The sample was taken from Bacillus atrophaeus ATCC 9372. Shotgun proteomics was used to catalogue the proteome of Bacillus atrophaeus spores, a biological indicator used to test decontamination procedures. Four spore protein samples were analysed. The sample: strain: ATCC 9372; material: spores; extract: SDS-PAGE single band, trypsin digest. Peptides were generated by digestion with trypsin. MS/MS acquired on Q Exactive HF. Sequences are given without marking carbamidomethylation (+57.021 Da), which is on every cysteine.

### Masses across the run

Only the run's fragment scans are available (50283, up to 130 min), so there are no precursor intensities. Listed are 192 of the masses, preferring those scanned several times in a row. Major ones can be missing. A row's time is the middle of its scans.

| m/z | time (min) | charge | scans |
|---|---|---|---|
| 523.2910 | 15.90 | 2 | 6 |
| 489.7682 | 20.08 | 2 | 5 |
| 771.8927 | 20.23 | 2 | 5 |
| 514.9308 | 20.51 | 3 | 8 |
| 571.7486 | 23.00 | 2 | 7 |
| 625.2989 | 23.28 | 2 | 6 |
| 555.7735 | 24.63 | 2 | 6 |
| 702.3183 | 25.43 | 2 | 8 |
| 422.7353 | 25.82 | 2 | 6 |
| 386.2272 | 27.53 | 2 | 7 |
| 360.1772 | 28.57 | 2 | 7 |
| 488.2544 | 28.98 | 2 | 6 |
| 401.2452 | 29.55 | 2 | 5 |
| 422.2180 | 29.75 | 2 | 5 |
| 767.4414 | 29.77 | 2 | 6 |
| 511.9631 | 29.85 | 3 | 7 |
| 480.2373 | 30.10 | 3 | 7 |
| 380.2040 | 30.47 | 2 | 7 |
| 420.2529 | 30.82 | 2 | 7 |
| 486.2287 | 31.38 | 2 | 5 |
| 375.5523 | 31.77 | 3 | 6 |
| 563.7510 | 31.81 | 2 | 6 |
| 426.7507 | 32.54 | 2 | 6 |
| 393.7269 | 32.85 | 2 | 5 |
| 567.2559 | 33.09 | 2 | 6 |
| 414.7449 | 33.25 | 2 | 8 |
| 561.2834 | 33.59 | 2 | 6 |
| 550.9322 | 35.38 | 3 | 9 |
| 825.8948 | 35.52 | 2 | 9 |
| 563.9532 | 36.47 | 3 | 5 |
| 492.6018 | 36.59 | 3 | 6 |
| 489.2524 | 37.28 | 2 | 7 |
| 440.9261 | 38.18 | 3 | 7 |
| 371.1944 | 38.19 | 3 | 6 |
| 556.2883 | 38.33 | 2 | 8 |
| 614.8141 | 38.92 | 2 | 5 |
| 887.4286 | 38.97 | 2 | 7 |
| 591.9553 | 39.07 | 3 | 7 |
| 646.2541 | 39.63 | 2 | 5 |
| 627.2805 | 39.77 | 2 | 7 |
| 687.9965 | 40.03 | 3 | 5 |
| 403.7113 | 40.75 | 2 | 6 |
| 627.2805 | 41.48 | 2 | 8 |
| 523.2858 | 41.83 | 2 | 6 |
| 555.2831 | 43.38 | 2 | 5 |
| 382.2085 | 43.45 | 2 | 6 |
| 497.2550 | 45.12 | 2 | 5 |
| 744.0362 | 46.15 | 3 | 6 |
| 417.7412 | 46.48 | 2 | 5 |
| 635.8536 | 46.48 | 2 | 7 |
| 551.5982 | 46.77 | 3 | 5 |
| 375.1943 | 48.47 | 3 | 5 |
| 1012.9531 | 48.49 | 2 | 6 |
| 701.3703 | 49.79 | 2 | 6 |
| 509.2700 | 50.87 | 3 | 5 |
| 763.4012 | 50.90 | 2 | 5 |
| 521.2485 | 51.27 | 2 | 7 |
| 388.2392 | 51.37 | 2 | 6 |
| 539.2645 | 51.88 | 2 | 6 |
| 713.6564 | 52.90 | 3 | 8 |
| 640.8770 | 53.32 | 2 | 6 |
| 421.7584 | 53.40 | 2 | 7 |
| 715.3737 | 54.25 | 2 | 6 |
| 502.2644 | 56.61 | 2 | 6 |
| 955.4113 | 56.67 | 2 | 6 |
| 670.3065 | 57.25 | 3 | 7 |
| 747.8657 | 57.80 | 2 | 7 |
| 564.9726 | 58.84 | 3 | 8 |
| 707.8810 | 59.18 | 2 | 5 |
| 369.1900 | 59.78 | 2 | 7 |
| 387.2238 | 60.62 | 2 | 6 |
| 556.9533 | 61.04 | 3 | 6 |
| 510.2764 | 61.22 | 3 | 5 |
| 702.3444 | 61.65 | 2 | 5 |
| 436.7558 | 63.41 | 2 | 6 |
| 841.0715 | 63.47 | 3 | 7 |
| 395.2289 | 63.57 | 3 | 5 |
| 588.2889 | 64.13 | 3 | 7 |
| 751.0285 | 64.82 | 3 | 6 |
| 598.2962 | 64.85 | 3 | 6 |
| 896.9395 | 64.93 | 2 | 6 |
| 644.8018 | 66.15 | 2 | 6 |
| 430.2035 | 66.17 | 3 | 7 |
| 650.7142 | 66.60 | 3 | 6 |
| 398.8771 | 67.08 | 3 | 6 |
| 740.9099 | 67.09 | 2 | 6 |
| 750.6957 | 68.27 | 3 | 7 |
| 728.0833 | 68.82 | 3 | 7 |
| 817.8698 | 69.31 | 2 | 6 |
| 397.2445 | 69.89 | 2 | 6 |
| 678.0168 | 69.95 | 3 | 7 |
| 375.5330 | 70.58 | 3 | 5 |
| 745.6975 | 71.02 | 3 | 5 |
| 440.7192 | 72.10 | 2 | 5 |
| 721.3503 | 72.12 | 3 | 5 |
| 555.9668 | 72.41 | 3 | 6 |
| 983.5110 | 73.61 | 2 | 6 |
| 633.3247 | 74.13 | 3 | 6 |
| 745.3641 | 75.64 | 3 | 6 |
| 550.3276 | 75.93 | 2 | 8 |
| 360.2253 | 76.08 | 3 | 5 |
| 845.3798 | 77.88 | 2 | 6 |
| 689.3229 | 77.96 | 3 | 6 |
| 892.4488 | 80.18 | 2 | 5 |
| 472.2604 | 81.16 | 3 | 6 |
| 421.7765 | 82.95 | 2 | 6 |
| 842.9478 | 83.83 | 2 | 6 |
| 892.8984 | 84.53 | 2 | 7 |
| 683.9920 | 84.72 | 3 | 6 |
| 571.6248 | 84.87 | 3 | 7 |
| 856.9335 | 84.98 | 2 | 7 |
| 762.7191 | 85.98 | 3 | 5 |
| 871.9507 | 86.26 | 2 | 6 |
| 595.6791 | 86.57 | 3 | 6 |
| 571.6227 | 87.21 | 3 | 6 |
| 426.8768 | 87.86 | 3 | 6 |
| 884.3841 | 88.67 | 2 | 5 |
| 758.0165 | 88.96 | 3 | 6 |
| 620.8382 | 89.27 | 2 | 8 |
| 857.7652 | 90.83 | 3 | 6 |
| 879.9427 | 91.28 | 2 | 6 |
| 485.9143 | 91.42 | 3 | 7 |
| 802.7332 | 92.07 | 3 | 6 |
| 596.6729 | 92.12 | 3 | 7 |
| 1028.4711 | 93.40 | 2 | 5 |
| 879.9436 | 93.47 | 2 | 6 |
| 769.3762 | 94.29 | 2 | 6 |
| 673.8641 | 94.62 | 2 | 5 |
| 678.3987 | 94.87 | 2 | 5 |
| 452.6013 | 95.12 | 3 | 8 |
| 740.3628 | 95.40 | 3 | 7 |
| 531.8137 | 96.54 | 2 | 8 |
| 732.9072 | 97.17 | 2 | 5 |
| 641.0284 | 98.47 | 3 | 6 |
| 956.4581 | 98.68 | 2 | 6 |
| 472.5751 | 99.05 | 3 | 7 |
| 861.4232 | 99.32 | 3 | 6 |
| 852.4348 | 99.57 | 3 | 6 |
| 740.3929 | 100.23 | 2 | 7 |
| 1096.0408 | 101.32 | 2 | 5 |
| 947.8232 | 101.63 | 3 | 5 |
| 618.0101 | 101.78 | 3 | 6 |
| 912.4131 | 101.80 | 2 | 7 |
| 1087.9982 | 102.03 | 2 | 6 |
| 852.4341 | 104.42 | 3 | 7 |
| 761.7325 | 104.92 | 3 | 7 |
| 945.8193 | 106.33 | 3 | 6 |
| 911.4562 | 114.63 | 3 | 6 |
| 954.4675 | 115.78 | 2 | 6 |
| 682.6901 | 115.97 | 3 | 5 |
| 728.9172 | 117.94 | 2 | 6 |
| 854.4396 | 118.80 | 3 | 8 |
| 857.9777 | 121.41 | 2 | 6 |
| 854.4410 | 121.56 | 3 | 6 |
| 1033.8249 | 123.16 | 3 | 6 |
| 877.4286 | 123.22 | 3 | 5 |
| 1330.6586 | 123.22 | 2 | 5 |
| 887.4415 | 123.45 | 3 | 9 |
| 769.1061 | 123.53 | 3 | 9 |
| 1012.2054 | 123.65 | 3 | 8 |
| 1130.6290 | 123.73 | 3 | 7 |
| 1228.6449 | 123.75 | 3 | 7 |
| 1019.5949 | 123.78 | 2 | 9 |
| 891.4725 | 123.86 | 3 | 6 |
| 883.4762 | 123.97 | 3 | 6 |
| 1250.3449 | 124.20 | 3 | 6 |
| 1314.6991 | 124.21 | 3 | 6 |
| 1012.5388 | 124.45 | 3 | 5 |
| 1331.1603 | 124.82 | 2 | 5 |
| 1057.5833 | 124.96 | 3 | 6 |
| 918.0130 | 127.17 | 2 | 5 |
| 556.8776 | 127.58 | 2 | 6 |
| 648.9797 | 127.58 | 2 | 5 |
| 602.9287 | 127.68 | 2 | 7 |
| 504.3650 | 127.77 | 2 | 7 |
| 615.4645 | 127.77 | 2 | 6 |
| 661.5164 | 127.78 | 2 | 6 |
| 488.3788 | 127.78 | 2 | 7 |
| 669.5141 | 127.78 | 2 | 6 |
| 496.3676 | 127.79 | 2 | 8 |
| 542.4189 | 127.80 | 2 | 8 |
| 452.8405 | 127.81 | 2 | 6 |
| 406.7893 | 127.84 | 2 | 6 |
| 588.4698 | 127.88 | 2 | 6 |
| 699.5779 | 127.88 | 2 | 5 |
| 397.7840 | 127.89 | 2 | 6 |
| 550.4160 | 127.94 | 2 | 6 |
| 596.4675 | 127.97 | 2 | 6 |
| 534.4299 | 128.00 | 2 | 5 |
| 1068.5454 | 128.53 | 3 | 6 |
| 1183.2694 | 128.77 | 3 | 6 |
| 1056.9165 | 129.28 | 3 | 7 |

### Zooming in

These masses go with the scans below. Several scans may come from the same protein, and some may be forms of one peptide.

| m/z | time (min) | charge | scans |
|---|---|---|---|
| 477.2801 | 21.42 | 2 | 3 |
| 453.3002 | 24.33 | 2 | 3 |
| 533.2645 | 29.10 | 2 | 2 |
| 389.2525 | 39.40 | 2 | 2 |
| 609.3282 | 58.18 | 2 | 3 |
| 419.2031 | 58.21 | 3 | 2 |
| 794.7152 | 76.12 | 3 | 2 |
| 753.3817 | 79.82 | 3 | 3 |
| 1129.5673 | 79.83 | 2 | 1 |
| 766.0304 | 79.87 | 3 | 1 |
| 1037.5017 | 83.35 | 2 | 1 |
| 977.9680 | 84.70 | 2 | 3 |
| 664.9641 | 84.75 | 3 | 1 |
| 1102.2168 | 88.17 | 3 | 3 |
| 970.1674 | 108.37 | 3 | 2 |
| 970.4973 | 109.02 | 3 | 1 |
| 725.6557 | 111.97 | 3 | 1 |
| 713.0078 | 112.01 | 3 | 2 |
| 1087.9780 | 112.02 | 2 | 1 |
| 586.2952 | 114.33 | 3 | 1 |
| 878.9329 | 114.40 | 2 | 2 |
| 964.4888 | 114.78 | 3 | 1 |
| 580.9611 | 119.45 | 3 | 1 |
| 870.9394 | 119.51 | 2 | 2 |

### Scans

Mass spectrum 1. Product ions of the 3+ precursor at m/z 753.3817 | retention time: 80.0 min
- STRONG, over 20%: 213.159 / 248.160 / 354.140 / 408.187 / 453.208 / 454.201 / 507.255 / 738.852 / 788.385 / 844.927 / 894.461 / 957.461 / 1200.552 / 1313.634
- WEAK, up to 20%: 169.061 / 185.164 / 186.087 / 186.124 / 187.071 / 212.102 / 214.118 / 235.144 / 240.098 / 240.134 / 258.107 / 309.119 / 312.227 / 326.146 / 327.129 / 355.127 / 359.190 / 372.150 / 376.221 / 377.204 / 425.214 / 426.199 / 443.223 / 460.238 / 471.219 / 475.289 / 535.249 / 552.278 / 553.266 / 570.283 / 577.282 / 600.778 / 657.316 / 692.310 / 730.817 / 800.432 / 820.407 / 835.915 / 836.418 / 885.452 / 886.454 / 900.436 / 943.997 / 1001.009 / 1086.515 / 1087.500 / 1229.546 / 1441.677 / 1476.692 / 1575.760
Assignment: EGANVVIVYLNEHKDAEETK (prob. 99%)
Source protein: Oxidoreductase (BATR1942_02850, A0ABM5LUI0)
Fragment ions:
y_15²⁺	894.46
y_14²⁺	844.93
b_5-H2O	453.21
y_13²⁺	788.39
y_12²⁺	738.85
b_4-H2O	354.14
y_2	248.16
internal-VI	213.16
y_10	1200.55
y_8	957.46
y_11	1313.63
y_12	1476.69
y_11²⁺	657.32
internal-VI-CO	185.16
y_5	577.28
b_5	471.22
b_4	372.15
internal-VVI	312.23
y_6	692.31
internal-AN	186.09
b_4-NH3	355.13
y_7	820.41
internal-IVY	376.22
b_2	187.07
y_13	1575.76
y_16²⁺	944.00
y_10²⁺	600.78
y_14-NH3²⁺	836.42
b_6-H2O	552.28
b_6-NH3	553.27
internal-NV-CO	186.12
b_2-H2O	169.06
internal-NV	214.12
y_17²⁺	1001.01
y_9	1086.52
y_3-H2O	359.19
y_15-H2O²⁺	885.45
y_3	377.20
b_3-H2O	240.10
b_6	570.28
a_5	443.22
internal-VIVY	475.29
y_14-H2O²⁺	835.92
b_3	258.11
y_9-NH3²⁺	535.25

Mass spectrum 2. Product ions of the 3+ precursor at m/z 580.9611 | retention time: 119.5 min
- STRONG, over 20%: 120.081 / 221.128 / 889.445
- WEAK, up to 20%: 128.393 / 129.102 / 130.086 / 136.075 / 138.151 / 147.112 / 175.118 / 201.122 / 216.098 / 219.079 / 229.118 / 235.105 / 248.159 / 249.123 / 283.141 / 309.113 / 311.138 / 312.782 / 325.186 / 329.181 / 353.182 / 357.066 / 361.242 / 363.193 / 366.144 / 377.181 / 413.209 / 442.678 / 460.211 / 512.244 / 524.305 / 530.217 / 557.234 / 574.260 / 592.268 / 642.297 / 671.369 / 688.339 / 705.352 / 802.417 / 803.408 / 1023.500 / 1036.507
Assignment: TFQTNIFSMFYLTK (prob. 99%)
Source protein: Oxidoreductase (BATR1942_02850, A0ABM5LUI0)
Fragment ions:
immonium F	120.08
y_7	889.45
a_2	221.13
y_5	671.37
immonium Y	136.08
y_2	248.16
b_6	705.35
y_8	1036.51
y_4	524.31
y_3	361.24
y_1	147.11
y_1-H2O	129.10
y_6	802.42
b_5-H2O	574.26
b_2	249.12
b_4-H2O	460.21
internal-FSM	366.14
b_5	592.27
internal-TN	216.10
internal-SM	219.08
internal-FY	311.14
b_3	377.18
internal-FY-CO	283.14
internal-TNI	329.18
y_1-NH3	130.09
internal-FS	235.11

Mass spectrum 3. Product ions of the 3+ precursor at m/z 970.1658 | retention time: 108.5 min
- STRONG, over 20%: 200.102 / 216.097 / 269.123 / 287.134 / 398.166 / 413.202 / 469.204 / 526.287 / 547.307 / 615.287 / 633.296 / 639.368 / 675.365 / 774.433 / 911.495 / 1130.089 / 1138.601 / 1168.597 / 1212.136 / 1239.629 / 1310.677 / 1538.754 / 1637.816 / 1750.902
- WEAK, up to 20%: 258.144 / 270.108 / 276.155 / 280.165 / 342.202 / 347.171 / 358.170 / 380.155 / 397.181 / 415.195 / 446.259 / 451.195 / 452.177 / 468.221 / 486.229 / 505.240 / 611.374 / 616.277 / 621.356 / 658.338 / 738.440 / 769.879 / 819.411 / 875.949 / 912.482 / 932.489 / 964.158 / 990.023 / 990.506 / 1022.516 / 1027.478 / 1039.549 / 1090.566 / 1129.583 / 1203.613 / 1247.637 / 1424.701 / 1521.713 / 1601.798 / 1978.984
Assignment: QASQAFPSIDILVNNAAEQHVQTGIEK (prob. 99%)
Source protein: Oxidoreductase (BATR1942_02850, A0ABM5LUI0)
Fragment ions:
y_21²⁺	1138.60
b_5-NH3	469.20
y_14	1538.75
b_4-NH3	398.17
internal-PSID	413.20
b_3	287.13
y_15	1637.82
y_11	1239.63
b_2	200.10
y_6	675.37
y_21-NH3²⁺	1130.09
y_8	911.50
b_6-H2O	615.29
y_22²⁺	1212.14
internal-PSIDI	526.29
y_16	1750.90
y_10	1168.60
y_12	1310.68
internal-SQ	216.10
internal-PSIDIL	639.37
y_5	547.31
y_7	774.43
b_3-H2O	269.12
b_6	633.30
y_13	1424.70
y_4	446.26
b_5-H2O	468.22
y_9	1039.55
b_5	486.23
internal-ASQA	358.17
b_6-NH3	616.28
b_10-H2O	1027.48
y_18²⁺	990.02
y_14-NH3	1521.71
precursor-H2O³⁺	964.16
internal-IDI	342.20
b_4-H2O	397.18
y_2-H2O	258.14
y_6-NH3	658.34
y_23²⁺	1247.64
y_15²⁺	819.41
internal-QAF	347.17
y_2	276.16
b_3-NH3	270.11
y_21-H2O²⁺	1129.58
y_16²⁺	875.95
y_9-NH3	1022.52
y_14²⁺	769.88
y_22-NH3²⁺	1203.61
y_17²⁺	932.49
b_4	415.20

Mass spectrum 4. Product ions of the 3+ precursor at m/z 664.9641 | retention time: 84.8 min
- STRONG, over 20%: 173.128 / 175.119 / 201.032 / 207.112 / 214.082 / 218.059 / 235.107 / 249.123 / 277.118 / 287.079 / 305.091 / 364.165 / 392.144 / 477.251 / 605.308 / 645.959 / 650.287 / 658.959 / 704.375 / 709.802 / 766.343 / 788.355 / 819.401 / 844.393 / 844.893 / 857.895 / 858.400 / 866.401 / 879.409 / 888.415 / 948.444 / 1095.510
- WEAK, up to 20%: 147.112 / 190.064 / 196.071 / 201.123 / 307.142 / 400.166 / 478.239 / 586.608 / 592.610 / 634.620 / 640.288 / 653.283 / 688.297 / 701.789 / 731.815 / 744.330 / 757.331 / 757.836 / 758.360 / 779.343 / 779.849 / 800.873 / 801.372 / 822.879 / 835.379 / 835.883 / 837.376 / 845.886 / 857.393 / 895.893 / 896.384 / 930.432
Assignment: none found

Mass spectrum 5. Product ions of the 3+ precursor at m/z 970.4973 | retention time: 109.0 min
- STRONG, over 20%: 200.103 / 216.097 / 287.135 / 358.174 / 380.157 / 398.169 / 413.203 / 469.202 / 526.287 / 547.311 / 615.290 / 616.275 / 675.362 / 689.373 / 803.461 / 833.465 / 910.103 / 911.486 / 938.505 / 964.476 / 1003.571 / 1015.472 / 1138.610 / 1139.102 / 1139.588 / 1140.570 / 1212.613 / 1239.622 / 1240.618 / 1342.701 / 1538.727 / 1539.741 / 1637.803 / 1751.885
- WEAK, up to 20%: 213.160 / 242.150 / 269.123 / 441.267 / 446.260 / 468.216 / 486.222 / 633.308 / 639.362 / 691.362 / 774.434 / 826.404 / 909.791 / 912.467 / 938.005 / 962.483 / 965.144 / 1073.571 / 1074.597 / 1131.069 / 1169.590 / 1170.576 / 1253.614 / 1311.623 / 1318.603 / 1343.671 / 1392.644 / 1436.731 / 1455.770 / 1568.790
Relative to scan 3, the neutral mass is about 0.99 Da heavier. Recurring here: that scan's b_3, b_5, b_6, y_4, y_5, y_6, y_7 and y_8. Moved by the same mass, divided by the ion's charge: that scan's y_10 to 1169.59, y_11 to 1240.62, y_14 to 1539.74, y_16 to 1751.89, y_21²⁺ to 1139.10.
Assignment: QASQAFPSIDILVNNAAEQ[+0.9840]HVQTGIEK (prob. 55%); alternatively QASQAFPSIDILVN[+0.9840]NAAEQHVQTGIEK (prob. 20%); alternatively QASQAFPSIDILVNN[+0.9840]AAEQHVQTGIEK (prob. 10%); alternatively QASQAFPSIDILVNNAAEQHVQTGIEK with an M+1 precursor (prob. 10%)
Source protein: Oxidoreductase (BATR1942_02850, A0ABM5LUI0)
Fragment ions, assuming the first:
y_21²⁺	1139.10
b_5-NH3	469.20
b_4-NH3	398.17
y_14	1539.74
internal-PSIDI	526.29
b_3	287.14
b_6-H2O	615.29
b_11-H2O	1140.57
internal-PSID	413.20
y_16	1751.89
y_6	675.36
b_2	200.10
y_22²⁺	1212.61
internal-SQ	216.10
y_11	1240.62
y_5	547.31
precursor-H2O³⁺	964.48
y_8	911.49
b_6-NH3	616.28
y_23-NH3²⁺	1239.62
internal-ASQA	358.17
b_9-H2O	912.47
b_3-H2O	269.12
b_5	486.22
internal-DILV	441.27
b_6	633.31
internal-LV	213.16
y_10	1169.59
y_4	446.26
y_7	774.43
b_5-H2O	468.22

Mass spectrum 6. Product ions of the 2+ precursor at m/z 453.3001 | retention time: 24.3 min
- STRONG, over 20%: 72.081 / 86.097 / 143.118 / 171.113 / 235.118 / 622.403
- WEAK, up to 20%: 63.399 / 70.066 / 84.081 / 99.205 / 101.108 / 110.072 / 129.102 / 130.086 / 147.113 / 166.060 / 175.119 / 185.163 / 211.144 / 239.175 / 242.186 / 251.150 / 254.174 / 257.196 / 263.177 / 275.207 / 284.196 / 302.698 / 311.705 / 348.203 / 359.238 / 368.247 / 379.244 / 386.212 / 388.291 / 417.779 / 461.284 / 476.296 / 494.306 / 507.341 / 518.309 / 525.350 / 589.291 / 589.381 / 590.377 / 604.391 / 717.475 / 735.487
Assignment: AVLPHLKK (prob. 99%)
Source protein: Oxidoreductase (BATR1942_02850, A0ABM5LUI0)
Fragment ions:
b_2	171.11
a_2	143.12
immonium L/I	86.10
y_5	622.40
internal-PH	235.12
immonium V	72.08
y_5²⁺	311.71
y_6²⁺	368.25
y_1-H2O	129.10
immonium K-NH3	84.08
y_6	735.49
internal-LPH	348.20
y_4	525.35
y_1	147.11
y_4²⁺	263.18
y_3	388.29
internal-HL	251.15
internal-PHLK	476.30
b_3	284.20
y_1-NH3	130.09
internal-LPHL	461.28
immonium P	70.07
y_2	275.21
internal-LK	242.19
internal-HLK	379.24
y_7²⁺	417.78
internal-LP	211.14
y_2-H2O	257.20
immonium H	110.07
b_5	518.31
y_4-H2O	507.34
immonium K	101.11

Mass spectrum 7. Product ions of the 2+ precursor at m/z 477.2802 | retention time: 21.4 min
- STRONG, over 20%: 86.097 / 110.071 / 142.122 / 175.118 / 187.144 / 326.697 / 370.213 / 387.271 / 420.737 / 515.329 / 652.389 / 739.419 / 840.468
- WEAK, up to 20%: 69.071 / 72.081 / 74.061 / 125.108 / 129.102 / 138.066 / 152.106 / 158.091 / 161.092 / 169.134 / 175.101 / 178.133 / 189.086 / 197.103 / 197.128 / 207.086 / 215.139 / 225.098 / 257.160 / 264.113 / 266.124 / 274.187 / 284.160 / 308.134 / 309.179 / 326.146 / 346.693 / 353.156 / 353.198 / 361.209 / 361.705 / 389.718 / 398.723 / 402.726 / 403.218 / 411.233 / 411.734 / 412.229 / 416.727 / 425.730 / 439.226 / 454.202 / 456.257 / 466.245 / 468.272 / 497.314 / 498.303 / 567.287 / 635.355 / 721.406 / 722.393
Assignment: ITSHQLVR (prob. 99%)
Source protein: Oxidoreductase (BATR1942_02850, A0ABM5LUI0)
Fragment ions:
immonium L/I	86.10
y_5²⁺	326.70
y_7²⁺	420.74
y_6	739.42
y_4	515.33
y_6²⁺	370.21
a_2	187.14
y_1	175.12
y_7	840.47
y_5	652.39
immonium H	110.07
y_3	387.27
y_6-H2O²⁺	361.21
internal-SH	225.10
b_2	215.14
b_2-H2O	197.13
y_2	274.19
y_7-H2O²⁺	411.73
precursor-H2O²⁺	468.27
internal-SH-CO	197.10
internal-SHQ	353.16
b_3-H2O	284.16
y_4-NH3	498.30
internal-TSH	326.15
a_4	411.23
b_5	567.29
internal-TS-CO	161.09
internal-TS	189.09
y_6-H2O	721.41
b_4	439.23
internal-HQ	266.12
internal-TSH-H2O	308.13
y_1-NH3	158.09
internal-TSHQ	454.20
immonium T	74.06
internal-SH-H2O	207.09
y_6-NH3	722.39
immonium V	72.08
y_2-NH3	257.16
y_5-NH3	635.36

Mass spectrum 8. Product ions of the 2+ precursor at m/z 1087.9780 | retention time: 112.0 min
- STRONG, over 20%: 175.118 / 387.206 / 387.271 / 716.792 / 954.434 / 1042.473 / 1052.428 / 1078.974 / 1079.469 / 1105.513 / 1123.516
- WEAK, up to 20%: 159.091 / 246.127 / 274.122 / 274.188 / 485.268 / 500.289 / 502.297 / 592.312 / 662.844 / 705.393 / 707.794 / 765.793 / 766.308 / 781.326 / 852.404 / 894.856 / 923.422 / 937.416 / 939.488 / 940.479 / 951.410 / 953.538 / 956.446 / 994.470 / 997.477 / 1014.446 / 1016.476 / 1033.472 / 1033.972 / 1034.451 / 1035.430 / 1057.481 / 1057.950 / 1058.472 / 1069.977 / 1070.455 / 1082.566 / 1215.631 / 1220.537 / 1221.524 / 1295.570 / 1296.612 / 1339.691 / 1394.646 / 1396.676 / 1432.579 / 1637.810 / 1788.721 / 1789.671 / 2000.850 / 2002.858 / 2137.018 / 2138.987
Assignment: CLLIAGDVGDEAFCNDIVR + a calcium ion in place of two protons (+37.947 Da) (site open) (prob. 90%)
Source protein: Oxidoreductase (BATR1942_02850, A0ABM5LUI0)
Fragment ions:
precursor-NH3²⁺	1079.47
precursor-H2O²⁺	1078.97
y_9	1123.52
y_3	387.27
b_10	1052.43
y_1	175.12
y_9-H2O	1105.51
b_3	387.21
b_16	1788.72
y_8	994.47
b_7	781.33
b_2	274.12
y_10-NH3	1221.52
y_2	274.19
y_11	1295.57
y_12	1394.65
b_9	937.42
a_2	246.13
b_18	2000.85
y_4-NH3	485.27
y_13-NH3²⁺	765.79
y_4	502.30
b_4	500.29
y_7	923.42
y_10-H2O	1220.54
y_17²⁺	951.41

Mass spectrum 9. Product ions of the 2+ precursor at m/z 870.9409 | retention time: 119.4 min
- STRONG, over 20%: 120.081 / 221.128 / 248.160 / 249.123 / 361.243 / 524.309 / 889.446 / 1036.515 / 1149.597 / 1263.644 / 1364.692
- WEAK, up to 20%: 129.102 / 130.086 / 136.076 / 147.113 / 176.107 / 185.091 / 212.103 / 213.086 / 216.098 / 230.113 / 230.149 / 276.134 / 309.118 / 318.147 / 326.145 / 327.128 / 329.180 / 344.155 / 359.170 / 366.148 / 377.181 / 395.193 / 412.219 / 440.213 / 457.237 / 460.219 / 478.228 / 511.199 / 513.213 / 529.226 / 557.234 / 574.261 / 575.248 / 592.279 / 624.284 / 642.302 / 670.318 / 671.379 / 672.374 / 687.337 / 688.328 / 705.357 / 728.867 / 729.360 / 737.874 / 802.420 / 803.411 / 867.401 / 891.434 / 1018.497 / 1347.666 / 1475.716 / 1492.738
Same neutral mass as scan 2, in a different charge state and at about the same time. The peaks in common include scan 2's y_1, y_2, y_3, y_4, y_5, y_6, y_7 and y_8.
Assignment: TFQTNIFSMFYLTK (prob. 99%)
Source protein: Oxidoreductase (BATR1942_02850, A0ABM5LUI0)
Fragment ions:
a_2	221.13
y_8	1036.52
y_7	889.45
y_11	1364.69
y_4	524.31
y_2	248.16
y_9	1149.60
y_3	361.24
immonium F	120.08
b_2	249.12
y_10	1263.64
y_5	671.38
b_3	377.18
internal-QT	230.11
y_6	802.42
y_12-H2O²⁺	737.87
y_1	147.11
y_1-H2O	129.10
internal-QT-H2O	212.10
internal-FQ	276.13
immonium Y	136.08
internal-FSM	366.15
b_12-H2O	1475.72
b_3-H2O	359.17
y_12	1492.74
b_6	705.36
internal-TN	216.10
b_5-NH3	575.25
y_2-H2O	230.15
internal-QTN	344.16
y_1-NH3	130.09
y_11-NH3	1347.67
b_6-NH3	688.33
y_8-H2O	1018.50
internal-TNI	329.18
internal-QTN-H2O	326.15
b_4-H2O	460.22
b_5-H2O	574.26
b_6-H2O	687.34
b_4	478.23
b_5	592.28
internal-FSMF	513.21
internal-QTNI	457.24

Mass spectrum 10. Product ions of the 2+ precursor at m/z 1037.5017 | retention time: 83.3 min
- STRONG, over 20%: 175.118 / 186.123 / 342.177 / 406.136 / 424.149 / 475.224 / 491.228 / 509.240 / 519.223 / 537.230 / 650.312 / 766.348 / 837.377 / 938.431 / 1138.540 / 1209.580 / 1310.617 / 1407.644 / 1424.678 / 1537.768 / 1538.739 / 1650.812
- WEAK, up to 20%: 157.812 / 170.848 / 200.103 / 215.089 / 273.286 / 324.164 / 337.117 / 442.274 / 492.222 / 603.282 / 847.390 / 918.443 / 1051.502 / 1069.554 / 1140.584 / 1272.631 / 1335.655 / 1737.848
Assignment: no reliable match

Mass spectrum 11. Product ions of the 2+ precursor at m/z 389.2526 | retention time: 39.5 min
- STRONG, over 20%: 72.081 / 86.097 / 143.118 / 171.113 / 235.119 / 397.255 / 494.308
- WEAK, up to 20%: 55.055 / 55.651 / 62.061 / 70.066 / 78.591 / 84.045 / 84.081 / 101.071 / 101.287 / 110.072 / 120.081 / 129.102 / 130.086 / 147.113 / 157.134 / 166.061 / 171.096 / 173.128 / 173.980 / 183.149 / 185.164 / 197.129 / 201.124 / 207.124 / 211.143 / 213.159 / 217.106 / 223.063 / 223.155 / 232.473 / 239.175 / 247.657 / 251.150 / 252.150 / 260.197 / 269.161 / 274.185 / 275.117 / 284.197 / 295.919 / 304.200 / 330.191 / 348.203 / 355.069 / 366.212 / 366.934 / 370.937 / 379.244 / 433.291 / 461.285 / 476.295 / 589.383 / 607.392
Against scan 6, the neutral mass is about 128.10 Da lighter. Recurring here: scan 6's b_2, b_3 and y_1. Shifted by that mass, divided by the ion's charge: that scan's y_3 to 260.20 (y_2 here), y_4 to 397.26 (y_3 here), y_5 to 494.31 (y_4 here), y_5²⁺ to 247.66 (y_4²⁺ here), y_6 to 607.39 (y_5 here).
Assignment: AVLPHLK (prob. 99%)
Source protein: Oxidoreductase (BATR1942_02850, A0ABM5LUI0)
Fragment ions:
a_2	143.12
immonium L/I	86.10
y_4	494.31
b_2	171.11
immonium V	72.08
internal-PH	235.12
y_3	397.26
internal-HL	251.15
internal-LPH	348.20
y_5	607.39
y_2	260.20
y_1	147.11
y_5²⁺	304.20
y_1-H2O	129.10
immonium K-NH3	84.08
immonium H	110.07
y_4²⁺	247.66
internal-LPHL	461.29
internal-VL-CO	185.16
y_1-NH3	130.09
internal-HL-CO	223.16
immonium P	70.07
y_4-H2O	476.30
b_3	284.20
internal-VL	213.16
internal-PH-CO	207.12
internal-LP	211.14
y_3-H2O	379.24
internal-LP-CO	183.15

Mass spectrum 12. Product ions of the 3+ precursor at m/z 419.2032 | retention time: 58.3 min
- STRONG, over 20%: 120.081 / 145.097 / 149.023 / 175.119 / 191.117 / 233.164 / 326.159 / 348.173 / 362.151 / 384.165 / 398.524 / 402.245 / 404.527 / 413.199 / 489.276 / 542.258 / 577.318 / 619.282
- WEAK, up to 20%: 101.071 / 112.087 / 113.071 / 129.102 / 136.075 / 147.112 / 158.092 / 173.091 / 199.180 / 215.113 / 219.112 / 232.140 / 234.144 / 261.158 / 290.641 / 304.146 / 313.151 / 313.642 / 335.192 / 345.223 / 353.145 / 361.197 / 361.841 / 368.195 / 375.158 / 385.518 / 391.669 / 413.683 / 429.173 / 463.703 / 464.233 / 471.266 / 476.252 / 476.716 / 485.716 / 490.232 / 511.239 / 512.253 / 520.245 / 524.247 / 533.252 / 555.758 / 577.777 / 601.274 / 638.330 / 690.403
Assignment: TAIITGGDSGIGR + a calcium ion in place of two protons (+37.947 Da) (site open) (prob. 90%)
Source protein: Oxidoreductase (BATR1942_02850, A0ABM5LUI0)
Fragment ions:
y_5	489.28
y_4	402.25
a_2	145.10
precursor-H2O³⁺	413.20
y_1	175.12
y_11²⁺	542.26
y_2	232.14
y_10²⁺	485.72
b_2	173.09
y_12³⁺	385.52
y_5-H2O	471.27
y_12²⁺	577.78
y_11-H2O²⁺	533.25
y_9²⁺	429.17
y_2-NH3	215.11
y_3	345.22
immonium R-NH3	112.09
y_11³⁺	361.84
y_1-NH3	158.09

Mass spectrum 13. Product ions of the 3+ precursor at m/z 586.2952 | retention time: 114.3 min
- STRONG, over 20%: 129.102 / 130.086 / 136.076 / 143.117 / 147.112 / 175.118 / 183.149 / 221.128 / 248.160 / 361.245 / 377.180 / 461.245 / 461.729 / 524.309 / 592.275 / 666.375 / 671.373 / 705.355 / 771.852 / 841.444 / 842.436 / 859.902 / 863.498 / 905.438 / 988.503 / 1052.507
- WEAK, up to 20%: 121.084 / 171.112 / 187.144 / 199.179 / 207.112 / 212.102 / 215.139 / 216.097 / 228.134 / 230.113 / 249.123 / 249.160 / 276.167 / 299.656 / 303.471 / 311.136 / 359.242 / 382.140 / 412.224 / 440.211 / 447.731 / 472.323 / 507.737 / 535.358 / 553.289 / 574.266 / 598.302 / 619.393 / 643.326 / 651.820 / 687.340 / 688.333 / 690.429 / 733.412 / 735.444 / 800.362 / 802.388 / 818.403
Against scan 9, this peptide measures about 16.00 Da heavier. The peaks in common include scan 9's b_3, b_5, b_6, y_1, y_2, y_3, y_4 and y_5. Moved by the same mass: that scan's y_6 to 818.40, y_7 to 905.44, y_8 to 1052.51.
Assignment: TFQTNIFSM[+15.9949]FYLTK (prob. 99%)
Source protein: Oxidoreductase (BATR1942_02850, A0ABM5LUI0)
Fragment ions:
a_2	221.13
y_7	905.44
y_7-CH4SO	841.44
y_1-H2O	129.10
immonium Y	136.08
b_5	592.28
y_2	248.16
b_6	705.36
y_8	1052.51
y_5	671.37
y_1	147.11
y_4	524.31
y_1-NH3	130.09
b_3	377.18
y_3	361.25
b_5-H2O	574.27
internal-FSM[+15.9949]	382.14
b_6-NH3	688.33
b_2	249.12
b_6-H2O	687.34
y_6	818.40

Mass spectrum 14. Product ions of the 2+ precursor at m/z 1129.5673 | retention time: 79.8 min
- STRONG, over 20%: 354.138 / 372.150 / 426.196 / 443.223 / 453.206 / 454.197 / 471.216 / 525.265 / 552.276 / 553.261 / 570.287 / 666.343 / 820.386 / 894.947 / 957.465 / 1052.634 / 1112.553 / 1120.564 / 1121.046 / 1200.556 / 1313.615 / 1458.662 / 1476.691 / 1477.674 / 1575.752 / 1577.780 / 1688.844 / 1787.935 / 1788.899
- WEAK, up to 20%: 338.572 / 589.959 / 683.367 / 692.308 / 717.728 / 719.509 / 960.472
The same neutral mass as scan 1, in a different charge state and at about the same time. Shared peaks include scan 1's b_5, b_6, y_6, y_8, y_10, y_11, y_12 and y_13.
Assignment: EGANVVIVYLNEHKDAEETK (prob. 90%)
Source protein: Oxidoreductase (BATR1942_02850, A0ABM5LUI0)
Fragment ions:
y_12	1476.69
y_13	1575.75
y_14	1688.84
b_5	471.22
b_5-H2O	453.21
precursor-NH3²⁺	1121.05
y_11	1313.62
b_6	570.29
b_5-NH3	454.20
b_6-NH3	553.26
y_10	1200.56
b_7-NH3	666.34
b_4	372.15
b_6-H2O	552.28
precursor-H2O²⁺	1120.56
a_5	443.22
y_8	957.47
y_15	1787.94
b_4-H2O	354.14
y_12-H2O	1458.66
y_6	692.31
b_7	683.37

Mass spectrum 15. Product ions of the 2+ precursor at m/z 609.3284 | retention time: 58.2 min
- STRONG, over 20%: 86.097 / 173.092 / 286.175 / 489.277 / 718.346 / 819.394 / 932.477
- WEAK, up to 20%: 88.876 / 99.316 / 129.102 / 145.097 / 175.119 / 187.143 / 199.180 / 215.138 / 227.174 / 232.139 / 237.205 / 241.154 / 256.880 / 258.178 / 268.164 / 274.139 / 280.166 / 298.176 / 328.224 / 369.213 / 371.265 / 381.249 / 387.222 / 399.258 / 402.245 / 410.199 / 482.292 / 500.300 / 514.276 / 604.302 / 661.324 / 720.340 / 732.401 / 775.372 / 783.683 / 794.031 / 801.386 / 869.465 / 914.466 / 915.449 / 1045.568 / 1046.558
Against scan 12, the neutral mass is about 37.95 Da lighter. Shared peaks include scan 12's b_2, y_1, y_2, y_4 and y_5. Shifted by that mass, divided by the ion's charge: scan 12's y_9²⁺ to 410.20.
Assignment: TAIITGGDSGIGR (prob. 99%)
Source protein: Oxidoreductase (BATR1942_02850, A0ABM5LUI0)
Fragment ions:
y_9	819.39
immonium L/I	86.10
y_8	718.35
b_3	286.18
y_10	932.48
b_2	173.09
y_5	489.28
a_2	145.10
internal-II-CO	199.18
y_7	661.32
y_11	1045.57
internal-II	227.17
internal-IT	215.14
b_4	399.26
y_2	232.14
y_9-H2O	801.39
y_4	402.25
y_1	175.12
y_11-H2O²⁺	514.28
y_6	604.30
a_4	371.27
y_10-H2O	914.47
internal-IIT	328.22
y_9²⁺	410.20
y_10-NH3	915.45
internal-IT-CO	187.14
b_3-H2O	268.16
b_4-H2O	381.25
b_5-H2O	482.29
a_3	258.18

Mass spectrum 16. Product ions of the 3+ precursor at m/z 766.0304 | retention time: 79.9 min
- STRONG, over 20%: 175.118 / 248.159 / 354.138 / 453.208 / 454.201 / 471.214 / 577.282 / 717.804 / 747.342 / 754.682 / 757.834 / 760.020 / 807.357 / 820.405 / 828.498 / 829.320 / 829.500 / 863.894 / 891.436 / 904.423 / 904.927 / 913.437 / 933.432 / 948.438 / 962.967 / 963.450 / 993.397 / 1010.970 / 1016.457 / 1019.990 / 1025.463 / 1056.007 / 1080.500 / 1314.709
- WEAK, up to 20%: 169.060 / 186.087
Assignment: EGANVVIVYLNEHKDAEETK, carrying a calcium ion in place of two protons (+37.947 Da) at an undetermined site (prob. 40%)
Source protein: Oxidoreductase (BATR1942_02850, A0ABM5LUI0), if the peptide is right
Fragment ions:
y_15²⁺	913.44
precursor-H2O³⁺	760.02
y_14²⁺	863.89
b_5-H2O	453.21
y_15-NH3²⁺	904.93
y_2	248.16
y_15-H2O²⁺	904.42
y_13²⁺	807.36
b_4-H2O	354.14
y_16²⁺	962.97
b_18-NH3²⁺	1016.46
b_5-NH3	454.20
y_17²⁺	1019.99
y_5	577.28
y_17-H2O²⁺	1010.97
y_7	820.41
b_5	471.21
y_12²⁺	757.83
b_2-H2O	169.06
internal-AN	186.09

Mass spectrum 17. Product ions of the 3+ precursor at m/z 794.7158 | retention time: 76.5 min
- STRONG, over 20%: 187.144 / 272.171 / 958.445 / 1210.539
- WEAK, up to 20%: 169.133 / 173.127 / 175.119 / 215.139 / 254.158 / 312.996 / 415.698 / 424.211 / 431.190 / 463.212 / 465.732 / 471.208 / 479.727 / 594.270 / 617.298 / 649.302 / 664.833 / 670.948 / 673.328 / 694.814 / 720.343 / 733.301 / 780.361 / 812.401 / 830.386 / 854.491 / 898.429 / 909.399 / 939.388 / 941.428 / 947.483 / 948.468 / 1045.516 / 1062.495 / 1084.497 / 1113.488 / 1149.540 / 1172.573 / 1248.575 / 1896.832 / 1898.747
Assignment: TLPPQHQNQQPGFEYVMDPR (prob. 90%)
Source protein: Oxidoreductase (BATR1942_02850, A0ABM5LUI0)
Fragment ions:
y_2	272.17
a_2	187.14
y_10	1210.54
b_2	215.14
y_1	175.12
y_18²⁺	1084.50
y_7	909.40
y_6	780.36
internal-PGFE	431.19
y_9	1113.49
b_8-H2O	898.43
b_10	1172.57
y_5	617.30
y_2-H2O	254.16

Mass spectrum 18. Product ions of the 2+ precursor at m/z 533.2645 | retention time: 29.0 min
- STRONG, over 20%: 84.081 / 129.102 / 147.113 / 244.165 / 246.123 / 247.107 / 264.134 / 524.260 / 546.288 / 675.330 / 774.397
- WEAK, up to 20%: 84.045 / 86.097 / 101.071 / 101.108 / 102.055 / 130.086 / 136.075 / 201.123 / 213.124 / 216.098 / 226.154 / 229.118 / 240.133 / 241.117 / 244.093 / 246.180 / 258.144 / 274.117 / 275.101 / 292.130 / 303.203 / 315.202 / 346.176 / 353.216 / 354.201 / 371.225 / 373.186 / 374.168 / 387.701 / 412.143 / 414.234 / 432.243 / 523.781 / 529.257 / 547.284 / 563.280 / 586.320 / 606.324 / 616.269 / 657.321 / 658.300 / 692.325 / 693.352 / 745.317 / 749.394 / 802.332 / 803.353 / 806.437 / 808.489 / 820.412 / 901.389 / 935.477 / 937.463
Assignment: QYVENEGVK (prob. 99%)
Source protein: Oxidoreductase (BATR1942_02850, A0ABM5LUI0)
Fragment ions:
immonium K-NH3	84.08
y_1-H2O	129.10
precursor-H2O²⁺	524.26
y_6	675.33
y_7	774.40
y_1	147.11
y_5	546.29
a_2	264.13
y_3	303.20
b_2-H2O	274.12
immonium Y	136.08
y_6-H2O	657.32
y_1-NH3	130.09
b_7-H2O	802.33
b_5-H2O	616.27
immonium K	101.11
y_8	937.46
a_1	101.07
y_6-NH3	658.30
immonium E-H2O	84.05
y_4	432.24
internal-VE-CO	201.12
internal-EN-CO	216.10
internal-VE	229.12
b_6-H2O	745.32
b_3-NH3	374.17
internal-EN	244.09
b_2	292.13
y_7²⁺	387.70
b_3-H2O	373.19
y_5-NH3	529.26
y_2	246.18
b_2-NH3	275.10
immonium E	102.06
y_4-H2O	414.23
Probably mixed in: KELSQYAPK (2+), giving y_2 244.17, b_2 258.14, y_3 315.20, b_5 586.32, y_5 606.32, y_6 693.35, y_7 806.44, y_8 935.48

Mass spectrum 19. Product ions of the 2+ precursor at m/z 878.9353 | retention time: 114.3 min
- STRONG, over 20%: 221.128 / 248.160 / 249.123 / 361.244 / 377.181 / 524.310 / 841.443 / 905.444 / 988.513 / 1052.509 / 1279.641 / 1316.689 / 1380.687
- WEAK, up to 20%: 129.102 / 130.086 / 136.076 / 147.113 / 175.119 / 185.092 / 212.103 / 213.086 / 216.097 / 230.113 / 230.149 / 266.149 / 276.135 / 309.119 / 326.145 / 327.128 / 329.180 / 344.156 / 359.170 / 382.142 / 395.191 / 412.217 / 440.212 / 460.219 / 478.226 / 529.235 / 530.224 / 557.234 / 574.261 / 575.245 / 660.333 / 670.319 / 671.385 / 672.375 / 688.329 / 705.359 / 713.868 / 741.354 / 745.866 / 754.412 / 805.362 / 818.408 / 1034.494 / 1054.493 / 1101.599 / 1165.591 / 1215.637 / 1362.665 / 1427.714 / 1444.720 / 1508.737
Same neutral mass as scan 13, at another charge and at about the same time. Recurring here: that scan's y_1, y_2, y_3, y_4, y_5, y_6, y_7 and y_8.
Assignment: TFQTNIFSM[+15.9949]FYLTK (prob. 99%)
Source protein: Oxidoreductase (BATR1942_02850, A0ABM5LUI0)
Fragment ions:
a_2	221.13
y_8	1052.51
y_8-CH4SO	988.51
y_7	905.44
b_2	249.12
y_2	248.16
y_11	1380.69
y_3	361.24
y_7-CH4SO	841.44
y_4	524.31
y_10	1279.64
b_3	377.18
y_11-CH4SO	1316.69
y_1-H2O	129.10
y_9	1165.59
y_10-CH4SO	1215.64
y_9-CH4SO	1101.60
internal-QT	230.11
y_1	147.11
y_5	671.39
b_6	705.36
internal-QT-H2O	212.10
internal-FQ	276.14
y_12-H2O²⁺	745.87
y_6	818.41
b_3-H2O	359.17
immonium Y	136.08
b_5-H2O	574.26
b_5-NH3	575.25
y_6-CH4SO	754.41
internal-QTN	344.16
internal-TN	216.10
b_4-H2O	460.22
internal-FSM[+15.9949]	382.14
b_6-NH3	688.33
y_12	1508.74
y_1-NH3	130.09
internal-QTN-H2O	326.15
y_2-H2O	230.15
b_4	478.23
internal-TNI	329.18
y_11-H2O	1362.67
y_8-H2O	1034.49

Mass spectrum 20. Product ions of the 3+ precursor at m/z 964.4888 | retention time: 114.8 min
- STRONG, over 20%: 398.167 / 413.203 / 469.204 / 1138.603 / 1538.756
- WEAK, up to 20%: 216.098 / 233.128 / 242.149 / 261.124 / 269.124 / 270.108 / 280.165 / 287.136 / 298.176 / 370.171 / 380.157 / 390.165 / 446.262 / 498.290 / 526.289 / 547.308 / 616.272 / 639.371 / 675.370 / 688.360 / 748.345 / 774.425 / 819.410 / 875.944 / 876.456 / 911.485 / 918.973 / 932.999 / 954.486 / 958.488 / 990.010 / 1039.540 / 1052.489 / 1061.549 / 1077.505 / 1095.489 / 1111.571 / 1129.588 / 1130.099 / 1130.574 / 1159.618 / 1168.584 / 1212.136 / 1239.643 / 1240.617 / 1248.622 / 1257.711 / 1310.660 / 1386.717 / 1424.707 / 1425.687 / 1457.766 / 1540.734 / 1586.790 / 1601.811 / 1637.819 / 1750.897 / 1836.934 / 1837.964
Relative to scan 3, the neutral mass is about 17.03 Da lighter. Recurring here: scan 3's y_14, y_15, y_15²⁺, y_16, y_16²⁺, y_18²⁺, y_21²⁺ and y_22²⁺. Moved by the same mass: scan 3's b_3 to 270.11, b_4 to 398.17, b_5 to 469.20, b_6 to 616.27.
Assignment: [-17.0265]-QASQAFPSIDILVNNAAEQHVQTGIEK (prob. 99%)
Source protein: Oxidoreductase (BATR1942_02850, A0ABM5LUI0)
Fragment ions:
b_5	469.20
b_4	398.17
y_21²⁺	1138.60
y_14	1538.76
internal-PSID	413.20
b_4-H2O	380.16
internal-SQ	216.10
internal-PSIDI	526.29
y_15	1637.82
y_11	1239.64
y_21-NH3²⁺	1130.10
y_16	1750.90
internal-PSIDIL	639.37
y_4	446.26
y_6	675.37
y_22²⁺	1212.14
internal-ASQ	287.14
y_10	1168.58
y_7	774.43
y_13	1424.71
y_18²⁺	990.01
b_6	616.27
y_12	1310.66
internal-ASQ-H2O	269.12
y_9	1039.54
b_3	270.11
y_8	911.49
y_5	547.31
internal-PSI	298.18
internal-PSI-H2O	280.17
precursor-H2O³⁺	958.49
y_16²⁺	875.94
a_4	370.17
y_21-H2O²⁺	1129.59
y_15²⁺	819.41

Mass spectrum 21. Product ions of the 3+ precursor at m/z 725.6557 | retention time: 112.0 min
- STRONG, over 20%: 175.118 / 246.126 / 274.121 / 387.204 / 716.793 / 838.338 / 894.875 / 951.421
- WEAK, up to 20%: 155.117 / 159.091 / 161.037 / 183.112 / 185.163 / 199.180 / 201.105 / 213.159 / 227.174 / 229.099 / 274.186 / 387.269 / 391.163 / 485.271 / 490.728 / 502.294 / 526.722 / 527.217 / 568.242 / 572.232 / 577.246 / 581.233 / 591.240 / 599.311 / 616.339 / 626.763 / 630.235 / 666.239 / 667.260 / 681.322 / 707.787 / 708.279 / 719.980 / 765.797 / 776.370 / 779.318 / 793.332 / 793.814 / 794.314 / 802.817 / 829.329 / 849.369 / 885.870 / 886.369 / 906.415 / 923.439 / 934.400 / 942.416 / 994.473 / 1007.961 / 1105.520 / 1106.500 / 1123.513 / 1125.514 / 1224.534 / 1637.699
Same neutral mass and time as scan 8, whose b_3, y_2, y_3, y_4, y_7, y_8, y_9 and y_17²⁺ recur. So it is probably the same peptide, though this scan can't settle it alone.
Assignment: no confident match

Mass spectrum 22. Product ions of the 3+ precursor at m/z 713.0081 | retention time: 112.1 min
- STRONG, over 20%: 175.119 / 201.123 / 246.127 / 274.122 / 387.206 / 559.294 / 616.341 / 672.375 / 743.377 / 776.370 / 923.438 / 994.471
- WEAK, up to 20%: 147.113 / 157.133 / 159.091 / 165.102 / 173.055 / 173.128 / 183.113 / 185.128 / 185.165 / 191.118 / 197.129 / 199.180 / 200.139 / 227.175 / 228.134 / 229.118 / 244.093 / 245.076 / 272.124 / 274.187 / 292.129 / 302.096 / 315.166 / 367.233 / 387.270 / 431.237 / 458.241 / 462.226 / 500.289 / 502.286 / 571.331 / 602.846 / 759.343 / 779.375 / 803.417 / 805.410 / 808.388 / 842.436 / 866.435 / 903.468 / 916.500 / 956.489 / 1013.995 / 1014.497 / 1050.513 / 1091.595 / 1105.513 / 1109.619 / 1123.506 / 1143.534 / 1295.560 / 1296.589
Against scan 8, the neutral mass is about 37.94 Da lighter. Recurring here: that scan's b_4, y_1, y_2, y_3, y_7, y_8, y_9 and y_11. Shifted by that mass: that scan's b_7 to 743.38, b_10 to 1014.50.
Assignment: CLLIAGDVGDEAFCNDIVR (prob. 99%)
Source protein: Oxidoreductase (BATR1942_02850, A0ABM5LUI0)
Fragment ions:
y_7	923.44
y_6	776.37
b_3	387.21
y_8	994.47
y_5	616.34
y_1	175.12
b_2	274.12
b_7	743.38
a_2	246.13
internal-DI-CO	201.12
y_3	387.27
y_11	1295.56
b_10	1014.50
b_5	571.33
y_2	274.19
y_9	1123.51
b_4	500.29
internal-LL	227.18
internal-IA-CO	157.13
internal-GDV	272.12
internal-LL-CO	199.18
b_8	842.44
internal-DE	245.08
y_6-NH3	759.34
y_7²⁺	462.23
internal-GD	173.06
internal-AGD	244.09
internal-GDE	302.10
internal-DI	229.12
internal-IA	185.13
b_11	1143.53
y_9-H2O	1105.51

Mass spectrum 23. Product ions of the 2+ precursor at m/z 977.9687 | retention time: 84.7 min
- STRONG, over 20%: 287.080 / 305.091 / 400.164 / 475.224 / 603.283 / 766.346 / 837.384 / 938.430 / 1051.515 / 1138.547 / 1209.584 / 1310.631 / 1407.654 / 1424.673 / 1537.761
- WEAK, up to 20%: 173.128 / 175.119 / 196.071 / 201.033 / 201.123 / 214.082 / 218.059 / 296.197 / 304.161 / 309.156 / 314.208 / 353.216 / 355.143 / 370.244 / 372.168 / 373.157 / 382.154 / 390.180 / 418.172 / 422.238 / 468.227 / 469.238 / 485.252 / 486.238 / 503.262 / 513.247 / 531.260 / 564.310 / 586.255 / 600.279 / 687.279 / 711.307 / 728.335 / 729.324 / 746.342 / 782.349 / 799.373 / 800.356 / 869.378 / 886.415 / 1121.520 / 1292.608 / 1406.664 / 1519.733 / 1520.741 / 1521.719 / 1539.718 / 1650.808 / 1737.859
Assignment: GCSIINTASITAYQGNER (prob. 99%)
Source protein: Oxidoreductase (BATR1942_02850, A0ABM5LUI0)
Fragment ions:
y_13	1424.67
y_8	938.43
y_10	1138.55
y_11	1209.58
b_4-H2O	400.16
y_12	1310.63
b_3-H2O	287.08
y_6	766.35
y_7	837.38
y_9	1051.52
b_3	305.09
y_4	475.22
y_13-NH3	1407.65
y_5	603.28
b_2	218.06
b_4	418.17
y_14-NH3	1520.74
y_13-H2O	1406.66
a_5	503.26
a_4	390.18
y_1	175.12
b_7-NH3	729.32
b_5	531.26
b_8-NH3	800.36
b_5-H2O	513.25
internal-SI-CO	173.13
y_5-NH3	586.26
b_8-H2O	799.37
internal-SII-H2O	296.20
internal-SI	201.12
y_2	304.16
b_7-H2O	728.34
y_10-NH3	1121.52
y_16	1737.86
b_9-H2O	886.42
b_7	746.34
internal-SII	314.21

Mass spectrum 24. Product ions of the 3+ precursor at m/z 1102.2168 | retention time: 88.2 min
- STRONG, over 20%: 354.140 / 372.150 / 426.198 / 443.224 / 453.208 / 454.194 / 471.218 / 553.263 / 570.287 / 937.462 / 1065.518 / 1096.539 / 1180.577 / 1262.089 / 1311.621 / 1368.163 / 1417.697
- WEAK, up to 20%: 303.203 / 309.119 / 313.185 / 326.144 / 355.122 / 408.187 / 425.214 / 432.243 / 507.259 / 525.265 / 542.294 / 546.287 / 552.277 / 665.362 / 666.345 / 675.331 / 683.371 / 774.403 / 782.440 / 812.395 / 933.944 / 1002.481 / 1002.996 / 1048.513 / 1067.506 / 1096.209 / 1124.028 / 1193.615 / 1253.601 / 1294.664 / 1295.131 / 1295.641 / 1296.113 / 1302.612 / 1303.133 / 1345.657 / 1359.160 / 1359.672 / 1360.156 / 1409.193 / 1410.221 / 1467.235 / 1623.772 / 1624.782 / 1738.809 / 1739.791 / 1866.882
Compared with scan 1, this peptide measures about 1046.51 Da heavier. Shared peaks include scan 1's b_4, b_5 and b_6. Moved by the same mass, divided by the ion's charge: that scan's y_2 to 1294.66 (y_11 here), y_5 to 1623.77 (y_14 here), y_6 to 1738.81 (y_15 here), y_7 to 1866.88 (y_16 here), y_10²⁺ to 1124.03 (y_19²⁺ here).
Assignment: EGANVVIVYLNEHKDAEETKQYVENEGVK (prob. 99%)
Source protein: Oxidoreductase (BATR1942_02850, A0ABM5LUI0)
Fragment ions:
y_23²⁺	1368.16
y_24²⁺	1417.70
y_22²⁺	1311.62
y_21²⁺	1262.09
b_5-H2O	453.21
b_5	471.22
b_5-NH3	454.19
b_6	570.29
precursor-NH3³⁺	1096.54
b_4-H2O	354.14
b_4	372.15
b_6-NH3	553.26
a_5	443.22
y_20²⁺	1180.58
y_9	1065.52
y_8	937.46
y_23-NH3²⁺	1359.67
y_19²⁺	1124.03
b_6-H2O	552.28
b_7	683.37
y_24-NH3²⁺	1409.19
y_6	675.33
b_7-NH3	666.35
y_15	1738.81
y_3	303.20
y_14 M+1	1624.78
y_22-NH3²⁺	1303.13
y_7	774.40
y_5	546.29
y_17²⁺	1002.48
y_11	1294.66
y_14	1623.77
y_25²⁺	1467.24
precursor-H2O³⁺	1096.21
y_10	1193.62
y_21-NH3²⁺	1253.60
y_9-NH3	1048.51
b_8	782.44
b_7-H2O	665.36
b_4-NH3	355.12
y_16	1866.88
y_4	432.24
a_6	542.29
y_14²⁺	812.40
y_23-H2O²⁺	1359.16
internal-NVV	313.19
y_16²⁺	933.94
y_22-H2O²⁺	1302.61

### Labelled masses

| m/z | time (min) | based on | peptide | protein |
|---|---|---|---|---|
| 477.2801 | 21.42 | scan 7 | ITSHQLVR | Oxidoreductase (A0ABM5LUI0) |
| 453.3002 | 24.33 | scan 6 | AVLPHLKK | Oxidoreductase (A0ABM5LUI0) |
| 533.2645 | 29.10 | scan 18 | QYVENEGVK | Oxidoreductase (A0ABM5LUI0) |
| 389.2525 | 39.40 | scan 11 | AVLPHLK | Oxidoreductase (A0ABM5LUI0) |
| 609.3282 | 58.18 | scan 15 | TAIITGGDSGIGR | Oxidoreductase (A0ABM5LUI0) |
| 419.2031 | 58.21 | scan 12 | TAIITGGDSGIGR plus a calcium ion in place of two protons (+37.947 Da), site not determined | Oxidoreductase (A0ABM5LUI0) |
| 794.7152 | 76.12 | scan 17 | TLPPQHQNQQPGFEYVMDPR | Oxidoreductase (A0ABM5LUI0) |
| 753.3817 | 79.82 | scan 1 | EGANVVIVYLNEHKDAEETK | Oxidoreductase (A0ABM5LUI0) |
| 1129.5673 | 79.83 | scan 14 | EGANVVIVYLNEHKDAEETK | Oxidoreductase (A0ABM5LUI0) |
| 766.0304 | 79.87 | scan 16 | EGANVVIVYLNEHKDAEETK with a calcium ion in place of two protons (+37.947 Da) (unlocalised) (only a guess) | Oxidoreductase (A0ABM5LUI0), if the peptide is right |
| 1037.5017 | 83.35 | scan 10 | not assigned | - |
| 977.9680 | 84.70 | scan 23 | GCSIINTASITAYQGNER | Oxidoreductase (A0ABM5LUI0) |
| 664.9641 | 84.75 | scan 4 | not assigned | - |
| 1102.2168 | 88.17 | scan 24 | EGANVVIVYLNEHKDAEETKQYVENEGVK | Oxidoreductase (A0ABM5LUI0) |
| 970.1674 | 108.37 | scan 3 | QASQAFPSIDILVNNAAEQHVQTGIEK | Oxidoreductase (A0ABM5LUI0) |
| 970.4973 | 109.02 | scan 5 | QASQAFPSIDILVNNAAEQ[+0.9840]HVQTGIEK (modification uncertain) | Oxidoreductase (A0ABM5LUI0) |
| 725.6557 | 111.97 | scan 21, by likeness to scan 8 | CLLIAGDVGDEAFCNDIVR with a calcium ion in place of two protons (+37.947 Da) (unlocalised) | Oxidoreductase (A0ABM5LUI0) |
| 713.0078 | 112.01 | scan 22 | CLLIAGDVGDEAFCNDIVR | Oxidoreductase (A0ABM5LUI0) |
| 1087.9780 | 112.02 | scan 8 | CLLIAGDVGDEAFCNDIVR, carrying a calcium ion in place of two protons (+37.947 Da) at an undetermined site | Oxidoreductase (A0ABM5LUI0) |
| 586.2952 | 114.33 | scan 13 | TFQTNIFSM[+15.9949]FYLTK | Oxidoreductase (A0ABM5LUI0) |
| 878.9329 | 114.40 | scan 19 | TFQTNIFSM[+15.9949]FYLTK | Oxidoreductase (A0ABM5LUI0) |
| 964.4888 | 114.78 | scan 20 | [-17.0265]-QASQAFPSIDILVNNAAEQHVQTGIEK | Oxidoreductase (A0ABM5LUI0) |
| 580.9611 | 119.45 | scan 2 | TFQTNIFSMFYLTK | Oxidoreductase (A0ABM5LUI0) |
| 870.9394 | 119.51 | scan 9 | TFQTNIFSMFYLTK | Oxidoreductase (A0ABM5LUI0) |

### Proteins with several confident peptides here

- Scans 1, 2, 3, 5, 6, 7, 8, 9, 11, 12, 13, 14, 15, 17, 18, 19, 20, 22, 23 and 24: 12 peptides of Oxidoreductase (BATR1942_02850, A0ABM5LUI0). These scans cover residues 8-27, 43-55 and 64-186 of its 285 residues. Scan 16 may belong here too.